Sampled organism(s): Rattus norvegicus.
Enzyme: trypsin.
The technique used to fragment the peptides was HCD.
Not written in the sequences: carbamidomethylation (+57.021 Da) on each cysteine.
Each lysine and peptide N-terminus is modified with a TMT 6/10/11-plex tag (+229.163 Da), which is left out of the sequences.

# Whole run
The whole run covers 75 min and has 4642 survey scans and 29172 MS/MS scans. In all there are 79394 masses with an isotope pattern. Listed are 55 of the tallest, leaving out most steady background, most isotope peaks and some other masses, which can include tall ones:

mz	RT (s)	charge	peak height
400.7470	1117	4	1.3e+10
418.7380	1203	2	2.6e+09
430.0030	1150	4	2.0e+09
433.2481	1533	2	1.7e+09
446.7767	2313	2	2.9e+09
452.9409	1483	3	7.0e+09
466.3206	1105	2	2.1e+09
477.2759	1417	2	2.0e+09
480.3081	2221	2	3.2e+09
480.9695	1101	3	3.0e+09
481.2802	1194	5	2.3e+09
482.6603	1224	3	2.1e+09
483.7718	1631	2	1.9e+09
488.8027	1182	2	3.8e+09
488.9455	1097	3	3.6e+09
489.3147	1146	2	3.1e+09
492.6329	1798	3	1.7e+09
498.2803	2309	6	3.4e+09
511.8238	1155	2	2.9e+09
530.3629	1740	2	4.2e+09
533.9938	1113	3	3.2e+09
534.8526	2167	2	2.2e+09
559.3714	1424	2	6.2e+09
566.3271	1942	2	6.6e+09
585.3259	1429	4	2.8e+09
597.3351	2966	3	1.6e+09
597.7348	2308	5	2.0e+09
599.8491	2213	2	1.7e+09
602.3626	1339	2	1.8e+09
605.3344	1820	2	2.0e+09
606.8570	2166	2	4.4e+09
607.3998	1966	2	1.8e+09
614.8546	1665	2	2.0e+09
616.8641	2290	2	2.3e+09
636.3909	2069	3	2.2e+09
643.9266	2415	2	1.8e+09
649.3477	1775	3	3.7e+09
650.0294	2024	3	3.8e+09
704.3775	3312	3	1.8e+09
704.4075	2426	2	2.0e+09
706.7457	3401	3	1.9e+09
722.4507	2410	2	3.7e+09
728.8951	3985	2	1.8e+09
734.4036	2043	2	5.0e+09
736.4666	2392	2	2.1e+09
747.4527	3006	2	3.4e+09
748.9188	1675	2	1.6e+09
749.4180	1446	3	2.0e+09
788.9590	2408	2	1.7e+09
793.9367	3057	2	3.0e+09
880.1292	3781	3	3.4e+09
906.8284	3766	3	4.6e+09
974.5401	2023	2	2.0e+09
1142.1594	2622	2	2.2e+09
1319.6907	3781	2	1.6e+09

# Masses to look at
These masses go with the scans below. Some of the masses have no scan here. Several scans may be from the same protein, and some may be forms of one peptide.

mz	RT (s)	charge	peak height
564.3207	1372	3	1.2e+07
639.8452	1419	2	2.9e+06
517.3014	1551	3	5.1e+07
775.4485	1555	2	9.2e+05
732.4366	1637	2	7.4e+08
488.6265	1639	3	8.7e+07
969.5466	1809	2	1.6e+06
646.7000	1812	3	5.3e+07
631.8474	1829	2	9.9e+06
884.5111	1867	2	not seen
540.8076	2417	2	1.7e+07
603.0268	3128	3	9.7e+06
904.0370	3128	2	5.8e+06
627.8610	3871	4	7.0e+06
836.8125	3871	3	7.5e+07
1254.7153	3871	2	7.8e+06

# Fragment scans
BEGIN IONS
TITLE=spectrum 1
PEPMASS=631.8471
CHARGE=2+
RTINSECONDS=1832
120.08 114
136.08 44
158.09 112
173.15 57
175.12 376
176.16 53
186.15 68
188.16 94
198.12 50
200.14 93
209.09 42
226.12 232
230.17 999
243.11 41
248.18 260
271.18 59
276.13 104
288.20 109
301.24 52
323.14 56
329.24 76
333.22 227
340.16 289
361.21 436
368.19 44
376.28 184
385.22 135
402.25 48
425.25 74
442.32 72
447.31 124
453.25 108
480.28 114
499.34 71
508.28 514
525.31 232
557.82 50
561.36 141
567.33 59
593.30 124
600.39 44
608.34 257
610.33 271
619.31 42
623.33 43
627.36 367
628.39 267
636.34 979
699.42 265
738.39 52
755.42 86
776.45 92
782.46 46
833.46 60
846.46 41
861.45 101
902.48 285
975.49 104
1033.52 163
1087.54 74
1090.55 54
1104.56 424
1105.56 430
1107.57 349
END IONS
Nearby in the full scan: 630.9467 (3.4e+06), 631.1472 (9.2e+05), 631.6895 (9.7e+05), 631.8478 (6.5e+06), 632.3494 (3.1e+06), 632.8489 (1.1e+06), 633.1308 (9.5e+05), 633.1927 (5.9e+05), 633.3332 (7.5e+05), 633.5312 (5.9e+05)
Fragment ions: 175.12 is y1 +R, 288.20 is y2 +L, 402.25 is y3 +N, 627.36 is y5 +PQ, 755.42 is y6 +Q, 902.48 is y7 +F, 361.21 is b1 +M, 508.28 is b2 +F, 636.34 is b3 +Q, 861.45 is b5 +PQ, 975.49 is b6 +N, 158.09 is y1-NH3, 271.18 is y2-NH3, 385.22 is y3-NH3, 610.33 is y5-NH3, 738.39 is y6-NH3, 619.31 is b3-NH3, 333.22 is a1, 480.28 is a2, 608.34 is a3, 833.46 is a5, 623.33 is prec-NH3 2+, 198.12 is internal QP-CO, 226.12 is internal QP, 243.11 is internal QN, 276.13 is internal FQ, 340.16 is internal PQN, 453.25 is internal PQNL, 120.08 is imm. F, 230.17 is cleaved tag
Peptide call: MFQPQNLR (99%)
From: Probable proline--tRNA ligase, mitochondrial (Pars2, Q5M7W7)

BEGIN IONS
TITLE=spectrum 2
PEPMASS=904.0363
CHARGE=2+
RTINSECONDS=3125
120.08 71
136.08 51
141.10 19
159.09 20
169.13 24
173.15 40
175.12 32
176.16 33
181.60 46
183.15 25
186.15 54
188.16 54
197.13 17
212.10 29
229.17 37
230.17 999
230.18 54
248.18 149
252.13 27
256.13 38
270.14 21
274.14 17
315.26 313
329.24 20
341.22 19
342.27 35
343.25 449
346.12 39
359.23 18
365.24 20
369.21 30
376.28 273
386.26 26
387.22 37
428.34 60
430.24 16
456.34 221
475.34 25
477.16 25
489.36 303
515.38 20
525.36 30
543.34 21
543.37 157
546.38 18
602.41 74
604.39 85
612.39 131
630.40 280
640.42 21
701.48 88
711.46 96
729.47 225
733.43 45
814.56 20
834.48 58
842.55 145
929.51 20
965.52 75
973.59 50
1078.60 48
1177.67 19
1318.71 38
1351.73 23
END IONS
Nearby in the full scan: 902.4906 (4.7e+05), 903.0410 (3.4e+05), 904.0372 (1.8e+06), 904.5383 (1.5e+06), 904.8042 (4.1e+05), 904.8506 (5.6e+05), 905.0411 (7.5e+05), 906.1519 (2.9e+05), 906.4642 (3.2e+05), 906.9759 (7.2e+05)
Fragment ions: 376.28 is y1 +K, 489.36 is y2 +I, 604.39 is y3 +D, 733.43 is y4 +E, 834.48 is y5 +T, 965.52 is y6 +M, 1078.60 is y7 +I, 1177.67 is y8 +V, 1351.73 is y10 +SS, 343.25 is b1 +I, 456.34 is b2 +I, 543.37 is b3 +S, 630.40 is b4 +S, 729.47 is b5 +V, 842.55 is b6 +I, 973.59 is b7 +M, 1318.71 is b10 +TED, 525.36 is b3-H2O, 612.39 is b4-H2O, 711.46 is b5-H2O, 315.26 is a1, 428.34 is a2, 515.38 is a3, 602.41 is a4, 701.48 is a5, 814.56 is a6, 256.13 is internal SSV-H2O, 274.14 is internal SSV, 346.12 is internal TED, 387.22 is internal ISSV, 477.16 is internal MTED, 230.17 is cleaved tag
Peptide call: IISSVIMTEDIK (99%)
From: Eukaryotic translation initiation factor 4 gamma 1 (Eif4g1, D3ZU13)

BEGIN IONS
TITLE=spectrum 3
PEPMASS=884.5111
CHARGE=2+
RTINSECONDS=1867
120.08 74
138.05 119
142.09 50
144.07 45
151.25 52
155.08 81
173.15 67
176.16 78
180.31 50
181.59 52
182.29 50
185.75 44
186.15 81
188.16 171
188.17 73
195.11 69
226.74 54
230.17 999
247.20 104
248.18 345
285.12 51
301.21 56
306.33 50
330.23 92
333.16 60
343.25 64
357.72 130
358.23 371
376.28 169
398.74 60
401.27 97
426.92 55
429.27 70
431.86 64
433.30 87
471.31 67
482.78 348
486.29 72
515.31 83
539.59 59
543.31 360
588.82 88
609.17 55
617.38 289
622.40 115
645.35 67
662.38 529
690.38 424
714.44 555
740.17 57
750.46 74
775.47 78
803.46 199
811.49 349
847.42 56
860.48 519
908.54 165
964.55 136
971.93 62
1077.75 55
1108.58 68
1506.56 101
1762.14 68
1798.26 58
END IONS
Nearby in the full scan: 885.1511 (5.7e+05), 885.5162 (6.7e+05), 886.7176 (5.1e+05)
Fragment ions: 376.28 is y1 +K, 433.30 is y2 +G, 617.38 is y4 +PS, 714.44 is y5 +P, 811.49 is y6 +P, 908.54 is y7 +P, 358.23 is b1 +Q, 429.27 is b2 +A, 486.29 is b3 +G, 543.31 is b4 +G, 690.38 is b5 +F, 803.46 is b6 +L, 860.48 is b7 +G, 330.23 is a1, 401.27 is a2, 515.31 is a4, 662.38 is a5, 775.47 is a6, 155.08 is internal GP, 195.11 is internal PP, 333.16 is internal AGGF, 120.08 is imm. F, 230.17 is cleaved tag
Peptide call: QAGGFLGPPPPSGK (99%)
From: Calcium load-activated calcium channel (Tmco1, Q5I0H4)

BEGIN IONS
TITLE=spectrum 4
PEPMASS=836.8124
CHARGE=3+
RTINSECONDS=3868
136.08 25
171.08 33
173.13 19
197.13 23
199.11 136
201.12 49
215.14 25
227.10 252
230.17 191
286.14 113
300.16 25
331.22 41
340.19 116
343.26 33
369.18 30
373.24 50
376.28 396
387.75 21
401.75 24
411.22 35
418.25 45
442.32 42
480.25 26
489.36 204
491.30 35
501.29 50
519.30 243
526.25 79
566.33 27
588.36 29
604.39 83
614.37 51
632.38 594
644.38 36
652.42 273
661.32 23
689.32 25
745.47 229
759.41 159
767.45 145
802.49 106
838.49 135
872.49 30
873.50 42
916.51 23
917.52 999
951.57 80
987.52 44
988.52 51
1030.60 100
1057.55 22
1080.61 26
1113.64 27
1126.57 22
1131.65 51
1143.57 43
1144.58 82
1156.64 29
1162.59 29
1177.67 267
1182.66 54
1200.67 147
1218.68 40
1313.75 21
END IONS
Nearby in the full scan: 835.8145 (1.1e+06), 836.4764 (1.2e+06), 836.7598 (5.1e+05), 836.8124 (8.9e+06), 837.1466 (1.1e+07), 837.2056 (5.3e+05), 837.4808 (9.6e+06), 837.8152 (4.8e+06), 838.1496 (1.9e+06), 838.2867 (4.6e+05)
Fragment ions: 376.28 is y1 +K, 489.36 is y2 +I, 652.42 is y3 +Y, 767.45 is y4 +D, 838.49 is y5 +A, 951.57 is y6 +L, 1080.61 is y7 +E, 1177.67 is y8 +P, 331.22 is b1 +T, 418.25 is b2 +S, 519.30 is b3 +T, 632.38 is b4 +I, 745.47 is b5 +L, 802.49 is b6 +G, 917.52 is b7 +D, 1030.60 is b8 +I, 1131.65 is b9 +T, 1218.68 is b10 +S, 501.29 is b3-H2O, 614.37 is b4-H2O, 1113.64 is b9-H2O, 1200.67 is b10-H2O, 1313.75 is b11-H2O, 491.30 is a3, 604.39 is a4, 173.13 is internal SI-CO, 197.13 is internal TI-H2O, 199.11 is internal PE-CO, 201.12 is internal SI, 215.14 is internal TI, 227.10 is internal PE, 286.14 is internal LGD, 300.16 is internal LAD, 340.19 is internal IPE, 411.22 is internal PELA, 526.25 is internal PELAD, 689.32 is internal PELADY, 136.08 is imm. Y, 230.17 is cleaved tag
Peptide call: TSTILGDITSIPELADYIK (99%)
From: FERM domain containing kindlin 2 (Fermt2, A0A8I6G699)

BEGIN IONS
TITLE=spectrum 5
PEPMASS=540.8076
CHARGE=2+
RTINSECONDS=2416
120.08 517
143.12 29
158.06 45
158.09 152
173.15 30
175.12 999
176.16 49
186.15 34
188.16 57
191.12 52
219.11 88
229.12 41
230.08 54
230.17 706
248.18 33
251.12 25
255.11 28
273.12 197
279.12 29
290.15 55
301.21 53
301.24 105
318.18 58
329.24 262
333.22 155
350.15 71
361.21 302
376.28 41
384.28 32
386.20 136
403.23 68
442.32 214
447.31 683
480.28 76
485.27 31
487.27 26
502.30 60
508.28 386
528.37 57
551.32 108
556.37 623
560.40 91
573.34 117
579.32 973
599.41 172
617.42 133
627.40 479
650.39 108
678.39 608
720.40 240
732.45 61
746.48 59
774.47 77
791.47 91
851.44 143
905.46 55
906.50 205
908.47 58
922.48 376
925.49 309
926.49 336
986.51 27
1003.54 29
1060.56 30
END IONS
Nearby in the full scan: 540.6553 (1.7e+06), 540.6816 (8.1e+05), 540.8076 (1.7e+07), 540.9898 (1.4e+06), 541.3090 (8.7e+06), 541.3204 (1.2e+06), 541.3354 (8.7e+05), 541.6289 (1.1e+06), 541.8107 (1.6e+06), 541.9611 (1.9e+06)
Fragment ions: 175.12 is y1 +R, 290.15 is y2 +D, 403.23 is y3 +L, 502.30 is y4 +V, 573.34 is y5 +A, 720.40 is y6 +F, 361.21 is b1 +M, 508.28 is b2 +F, 579.32 is b3 +A, 678.39 is b4 +V, 791.47 is b5 +L, 906.50 is b6 +D, 158.09 is y1-NH3, 273.12 is y2-NH3, 386.20 is y3-NH3, 485.27 is y4-NH3, 333.22 is a1, 480.28 is a2, 551.32 is a3, 650.39 is a4, 191.12 is internal FA-CO, 219.11 is internal FA, 229.12 is internal LD, 318.18 is internal FAV, 120.08 is imm. F, 230.17 is cleaved tag
Peptide call: MFAVLDR (99%)
From: Exocyst complex component 3 (Exoc3, Q62825)

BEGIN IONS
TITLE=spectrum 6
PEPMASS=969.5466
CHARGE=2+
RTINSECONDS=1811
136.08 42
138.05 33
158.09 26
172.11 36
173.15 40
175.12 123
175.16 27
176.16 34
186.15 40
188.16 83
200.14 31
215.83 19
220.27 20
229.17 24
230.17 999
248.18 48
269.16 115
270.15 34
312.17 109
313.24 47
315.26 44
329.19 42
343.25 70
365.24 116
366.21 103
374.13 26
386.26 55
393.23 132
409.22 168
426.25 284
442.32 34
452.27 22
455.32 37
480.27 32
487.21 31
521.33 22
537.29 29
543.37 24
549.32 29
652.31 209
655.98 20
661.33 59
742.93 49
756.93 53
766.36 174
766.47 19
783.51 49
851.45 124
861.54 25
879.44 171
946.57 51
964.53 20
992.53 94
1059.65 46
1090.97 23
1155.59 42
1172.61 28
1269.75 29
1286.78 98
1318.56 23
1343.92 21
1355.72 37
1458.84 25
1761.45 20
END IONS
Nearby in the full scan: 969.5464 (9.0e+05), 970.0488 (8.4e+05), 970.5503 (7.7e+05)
Fragment ions: 175.12 is y1 +R, 329.19 is y3 +PG, 426.25 is y4 +P, 783.51 is y5 +K, 946.57 is y6 +Y, 1059.65 is y7 +I, 1286.78 is y9 +NL, 1458.84 is y11 +GD, 393.23 is b1 +Y, 480.27 is b2 +S, 537.29 is b3 +G, 652.31 is b4 +D, 766.36 is b5 +N, 879.44 is b6 +L, 992.53 is b7 +I, 1155.59 is b8 +Y, 756.93 is b9 2+ +K, 158.09 is y1-NH3, 312.17 is y3-NH3, 409.22 is y4-NH3, 766.47 is y5-NH3, 1269.75 is y9-NH3, 365.24 is a1, 452.27 is a2, 851.45 is a6, 964.53 is a7, 374.13 is internal SGDN, 455.32 is internal KP, 521.33 is internal YK, 136.08 is imm. Y, 230.17 is cleaved tag
Peptide call: YSGDNLIYKPPGR (99%)
From: Endoplasmic reticulum resident protein 44 (Erp44, A6KJF6)

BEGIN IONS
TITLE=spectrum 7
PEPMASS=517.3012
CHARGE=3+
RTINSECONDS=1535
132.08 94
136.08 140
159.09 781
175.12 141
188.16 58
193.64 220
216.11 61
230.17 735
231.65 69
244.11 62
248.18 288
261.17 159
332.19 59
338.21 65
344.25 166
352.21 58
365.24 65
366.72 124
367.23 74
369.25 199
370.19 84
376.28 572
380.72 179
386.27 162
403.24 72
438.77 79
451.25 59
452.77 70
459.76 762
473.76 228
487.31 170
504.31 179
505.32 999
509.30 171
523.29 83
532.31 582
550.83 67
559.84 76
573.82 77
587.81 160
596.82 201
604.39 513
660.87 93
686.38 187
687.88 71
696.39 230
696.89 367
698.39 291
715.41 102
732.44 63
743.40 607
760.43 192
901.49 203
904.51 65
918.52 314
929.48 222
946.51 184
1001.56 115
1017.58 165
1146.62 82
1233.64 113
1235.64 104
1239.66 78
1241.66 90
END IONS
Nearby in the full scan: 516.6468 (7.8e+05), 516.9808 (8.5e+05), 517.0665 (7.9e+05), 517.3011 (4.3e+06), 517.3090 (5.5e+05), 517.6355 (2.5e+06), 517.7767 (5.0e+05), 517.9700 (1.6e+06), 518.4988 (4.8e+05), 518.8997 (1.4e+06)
Fragment ions: 376.28 is y1 +K, 505.32 is y2 +E, 604.39 is y3 +V, 904.51 is y6 +GGW, 1001.56 is y7 +P, 386.27 is b1 +R, 193.64 is b1 2+, 352.21 is b4 2+ +YPG, 760.43 is b5 +G, 380.72 is b5 2+, 946.51 is b6 +W, 473.76 is b6 2+, 523.29 is b7 2+ +V, 587.81 is b8 2+ +E, 487.31 is y2-H2O, 1146.62 is y8-H2O, 573.82 is y8-H2O 2+, 532.31 is b2-NH3, 686.38 is b4-NH3, 743.40 is b5-NH3, 929.48 is b6-NH3, 732.44 is a5, 918.52 is a6, 216.11 is internal GW-CO, 244.11 is internal GW, 136.08 is imm. Y, 159.09 is imm. W, 230.17 is cleaved tag
Peptide call: RYPGGWVEK (99%)
From: Sodium/potassium-transporting ATPase subunit alpha-2 (Atp1a2, P06686)

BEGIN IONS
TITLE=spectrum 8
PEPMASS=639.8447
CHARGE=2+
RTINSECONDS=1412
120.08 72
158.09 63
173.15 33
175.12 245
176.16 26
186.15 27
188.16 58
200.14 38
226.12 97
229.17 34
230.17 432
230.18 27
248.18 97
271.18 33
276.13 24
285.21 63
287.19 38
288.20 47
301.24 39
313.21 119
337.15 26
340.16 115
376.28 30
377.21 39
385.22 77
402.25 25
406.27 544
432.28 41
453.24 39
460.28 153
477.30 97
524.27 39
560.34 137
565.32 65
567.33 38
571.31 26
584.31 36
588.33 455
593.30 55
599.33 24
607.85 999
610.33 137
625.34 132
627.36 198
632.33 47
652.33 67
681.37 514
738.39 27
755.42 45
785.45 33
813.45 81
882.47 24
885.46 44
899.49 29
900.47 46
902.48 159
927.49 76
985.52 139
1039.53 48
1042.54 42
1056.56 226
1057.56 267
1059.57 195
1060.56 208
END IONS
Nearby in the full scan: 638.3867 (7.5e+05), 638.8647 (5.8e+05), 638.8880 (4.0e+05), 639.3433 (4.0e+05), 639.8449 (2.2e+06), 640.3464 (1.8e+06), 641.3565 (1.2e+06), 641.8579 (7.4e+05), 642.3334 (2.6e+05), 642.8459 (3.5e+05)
Relative to scan 1, the neutral mass is about 16.00 Da heavier. The peaks in common include scan 1's y1, y2, y3, y5, y6 and y7. Shifted by that mass: that scan's b1 to 377.21, b2 to 524.27, b3 to 652.33.
Fragment ions: 175.12 is y1 +R, 288.20 is y2 +L, 402.25 is y3 +N, 627.36 is y5 +PQ, 755.42 is y6 +Q, 902.48 is y7 +F, 377.21 is b1 +M(+15.99), 524.27 is b2 +F, 652.33 is b3 +Q, 158.09 is y1-NH3, 271.18 is y2-NH3, 385.22 is y3-NH3, 610.33 is y5-NH3, 738.39 is y6-NH3, 885.46 is y7-NH3, 460.28 is b2-CH4SO, 588.33 is b3-CH4SO, 813.45 is b5-CH4SO, 927.49 is b6-CH4SO, 607.85 is prec-CH4SO 2+, 120.08 is imm. F, 230.17 is cleaved tag
Peptide call: M(+15.99)FQPQNLR (99%)
From: Probable proline--tRNA ligase, mitochondrial (Pars2, Q5M7W7)

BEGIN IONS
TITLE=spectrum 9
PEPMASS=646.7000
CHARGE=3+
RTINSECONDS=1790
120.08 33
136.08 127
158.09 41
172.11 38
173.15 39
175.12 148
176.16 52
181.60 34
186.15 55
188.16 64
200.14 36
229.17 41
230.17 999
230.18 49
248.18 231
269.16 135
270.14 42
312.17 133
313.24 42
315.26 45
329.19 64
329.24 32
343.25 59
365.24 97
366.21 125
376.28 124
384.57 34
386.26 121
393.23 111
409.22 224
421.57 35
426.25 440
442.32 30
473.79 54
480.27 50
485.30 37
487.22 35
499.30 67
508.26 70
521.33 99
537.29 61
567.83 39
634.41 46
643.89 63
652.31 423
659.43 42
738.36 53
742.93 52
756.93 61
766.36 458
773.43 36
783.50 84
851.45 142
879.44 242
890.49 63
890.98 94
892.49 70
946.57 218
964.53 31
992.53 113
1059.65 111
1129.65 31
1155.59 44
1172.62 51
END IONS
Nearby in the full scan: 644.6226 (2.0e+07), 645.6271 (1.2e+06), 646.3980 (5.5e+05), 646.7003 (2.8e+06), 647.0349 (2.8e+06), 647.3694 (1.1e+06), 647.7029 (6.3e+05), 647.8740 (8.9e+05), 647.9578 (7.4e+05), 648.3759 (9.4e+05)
The same neutral mass as scan 6, in a different charge state and at about the same time. Shared peaks include scan 6's b8, b9 2+, y1, y3, y4, y5, y6 and y7.
Fragment ions: 175.12 is y1 +R, 329.19 is y3 +PG, 426.25 is y4 +P, 783.50 is y5 +K, 946.57 is y6 +Y, 473.79 is y6 2+, 1059.65 is y7 +I, 643.89 is y9 2+ +NL, 773.43 is y12 2+ +SGD, 393.23 is b1 +Y, 480.27 is b2 +S, 537.29 is b3 +G, 652.31 is b4 +D, 766.36 is b5 +N, 879.44 is b6 +L, 992.53 is b7 +I, 1155.59 is b8 +Y, 756.93 is b9 2+ +K, 158.09 is y1-NH3, 312.17 is y3-NH3, 409.22 is y4-NH3, 365.24 is a1, 738.36 is a5, 851.45 is a6, 964.53 is a7, 521.33 is internal YK, 634.41 is internal IYK, 136.08 is imm. Y, 230.17 is cleaved tag
Peptide call: YSGDNLIYKPPGR (99%)
From: Endoplasmic reticulum resident protein 44 (Erp44, A6KJF6)

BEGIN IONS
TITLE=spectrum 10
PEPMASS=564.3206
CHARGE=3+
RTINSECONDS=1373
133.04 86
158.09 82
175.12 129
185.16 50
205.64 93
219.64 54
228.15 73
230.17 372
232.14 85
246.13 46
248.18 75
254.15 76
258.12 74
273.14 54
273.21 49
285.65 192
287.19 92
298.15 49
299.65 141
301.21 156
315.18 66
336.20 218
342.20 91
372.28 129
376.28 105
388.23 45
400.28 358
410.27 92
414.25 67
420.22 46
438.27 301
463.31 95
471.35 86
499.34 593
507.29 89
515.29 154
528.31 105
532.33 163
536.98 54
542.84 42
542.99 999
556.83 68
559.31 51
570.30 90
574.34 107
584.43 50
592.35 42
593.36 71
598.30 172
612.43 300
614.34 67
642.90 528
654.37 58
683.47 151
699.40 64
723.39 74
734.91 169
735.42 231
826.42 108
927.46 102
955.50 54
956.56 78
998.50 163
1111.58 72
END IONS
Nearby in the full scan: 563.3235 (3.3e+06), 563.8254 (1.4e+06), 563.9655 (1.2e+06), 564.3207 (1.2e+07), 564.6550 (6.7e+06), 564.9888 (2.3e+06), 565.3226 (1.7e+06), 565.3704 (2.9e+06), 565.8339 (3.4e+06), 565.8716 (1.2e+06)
Fragment ions: 175.12 is y1 +R, 232.14 is y2 +G, 287.19 is b1 +G, 400.28 is b2 +I, 499.34 is b3 +V, 612.43 is b4 +I, 683.47 is b5 +A, 956.56 is b8 +TGD, 556.83 is b9 2+ +R, 158.09 is y1-NH3, 315.18 is y3-CH4SO, 414.25 is y4-CH4SO, 515.29 is y5-CH4SO, 372.28 is a2, 471.35 is a3, 584.43 is a4, 542.99 is prec-CH4SO 3+, 230.17 is cleaved tag
Peptide call: GIVIATGDRTVM(+15.99)GR (99%)
From: Sodium/potassium-transporting ATPase subunit alpha-2 (Atp1a2, P06686)

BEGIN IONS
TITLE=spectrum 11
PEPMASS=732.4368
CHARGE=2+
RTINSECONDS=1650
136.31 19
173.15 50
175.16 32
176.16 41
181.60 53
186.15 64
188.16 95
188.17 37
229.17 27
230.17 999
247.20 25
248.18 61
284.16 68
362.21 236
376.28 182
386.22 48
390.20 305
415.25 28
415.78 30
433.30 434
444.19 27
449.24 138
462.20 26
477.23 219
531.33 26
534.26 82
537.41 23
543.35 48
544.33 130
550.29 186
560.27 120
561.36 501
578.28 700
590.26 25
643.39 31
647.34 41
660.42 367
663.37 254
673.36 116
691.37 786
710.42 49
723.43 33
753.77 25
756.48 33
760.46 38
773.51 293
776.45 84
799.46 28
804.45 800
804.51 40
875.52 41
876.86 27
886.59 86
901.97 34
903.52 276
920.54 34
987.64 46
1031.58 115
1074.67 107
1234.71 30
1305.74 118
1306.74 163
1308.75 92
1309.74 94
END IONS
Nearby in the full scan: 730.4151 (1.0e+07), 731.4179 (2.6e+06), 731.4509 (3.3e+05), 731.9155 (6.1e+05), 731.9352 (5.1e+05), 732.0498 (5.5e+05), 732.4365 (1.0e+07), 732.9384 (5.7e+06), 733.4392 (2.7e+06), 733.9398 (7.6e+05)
Fragment ions: 376.28 is y1 +K, 433.30 is y2 +G, 561.36 is y3 +Q, 660.42 is y4 +V, 773.51 is y5 +L, 886.59 is y6 +I, 987.64 is y7 +T, 1074.67 is y8 +S, 390.20 is b1 +C, 477.23 is b2 +S, 578.28 is b3 +T, 691.37 is b4 +I, 804.45 is b5 +L, 903.52 is b6 +V, 1031.58 is b7 +Q, 543.35 is y3-H2O, 544.33 is y3-NH3, 643.39 is y4-NH3, 756.48 is y5-NH3, 560.27 is b3-H2O, 673.36 is b4-H2O, 362.21 is a1, 449.24 is a2, 550.29 is a3, 663.37 is a4, 776.45 is a5, 875.52 is a6, 723.43 is prec-H2O 2+, 415.25 is internal STIL, 230.17 is cleaved tag
Peptide call: CSTILVQGK (99%)
From: Sodium/potassium-transporting ATPase subunit alpha-2 (Atp1a2, P06686)

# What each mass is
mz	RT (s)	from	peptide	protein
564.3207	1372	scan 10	GIVIATGDRTVM(+15.99)GR	Atp1a2
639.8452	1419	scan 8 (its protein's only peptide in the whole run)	M(+15.99)FQPQNLR	Pars2 (rests on one peptide)
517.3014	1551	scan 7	RYPGGWVEK	Atp1a2
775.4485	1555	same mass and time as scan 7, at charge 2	RYPGGWVEK	Atp1a2
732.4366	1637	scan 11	CSTILVQGK	Atp1a2
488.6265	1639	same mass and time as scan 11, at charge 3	CSTILVQGK	Atp1a2
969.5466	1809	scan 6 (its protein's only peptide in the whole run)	YSGDNLIYKPPGR	Erp44 (rests on one peptide)
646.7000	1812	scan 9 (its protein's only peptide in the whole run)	YSGDNLIYKPPGR	Erp44 (rests on one peptide)
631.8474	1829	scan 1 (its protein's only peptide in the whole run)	MFQPQNLR	Pars2 (rests on one peptide)
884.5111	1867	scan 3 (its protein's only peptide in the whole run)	QAGGFLGPPPPSGK	Tmco1 (rests on one peptide)
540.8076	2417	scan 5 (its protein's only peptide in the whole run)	MFAVLDR	Exoc3 (rests on one peptide)
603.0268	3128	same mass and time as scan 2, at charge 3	IISSVIMTEDIK	Eif4g1
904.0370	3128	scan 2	IISSVIMTEDIK	Eif4g1
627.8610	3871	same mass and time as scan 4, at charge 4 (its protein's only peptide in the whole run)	TSTILGDITSIPELADYIK	Fermt2 (rests on one peptide)
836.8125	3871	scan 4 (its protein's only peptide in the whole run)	TSTILGDITSIPELADYIK	Fermt2 (rests on one peptide)
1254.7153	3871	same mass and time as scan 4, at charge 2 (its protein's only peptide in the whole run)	TSTILGDITSIPELADYIK	Fermt2 (rests on one peptide)

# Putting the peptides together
- Scans 7, 10 and 11: 3 peptides of Sodium/potassium-transporting ATPase subunit alpha-2 (Atp1a2, P06686). These scans cover residues 254-267, 515-523 and 1008-1016 of its 1020 residues.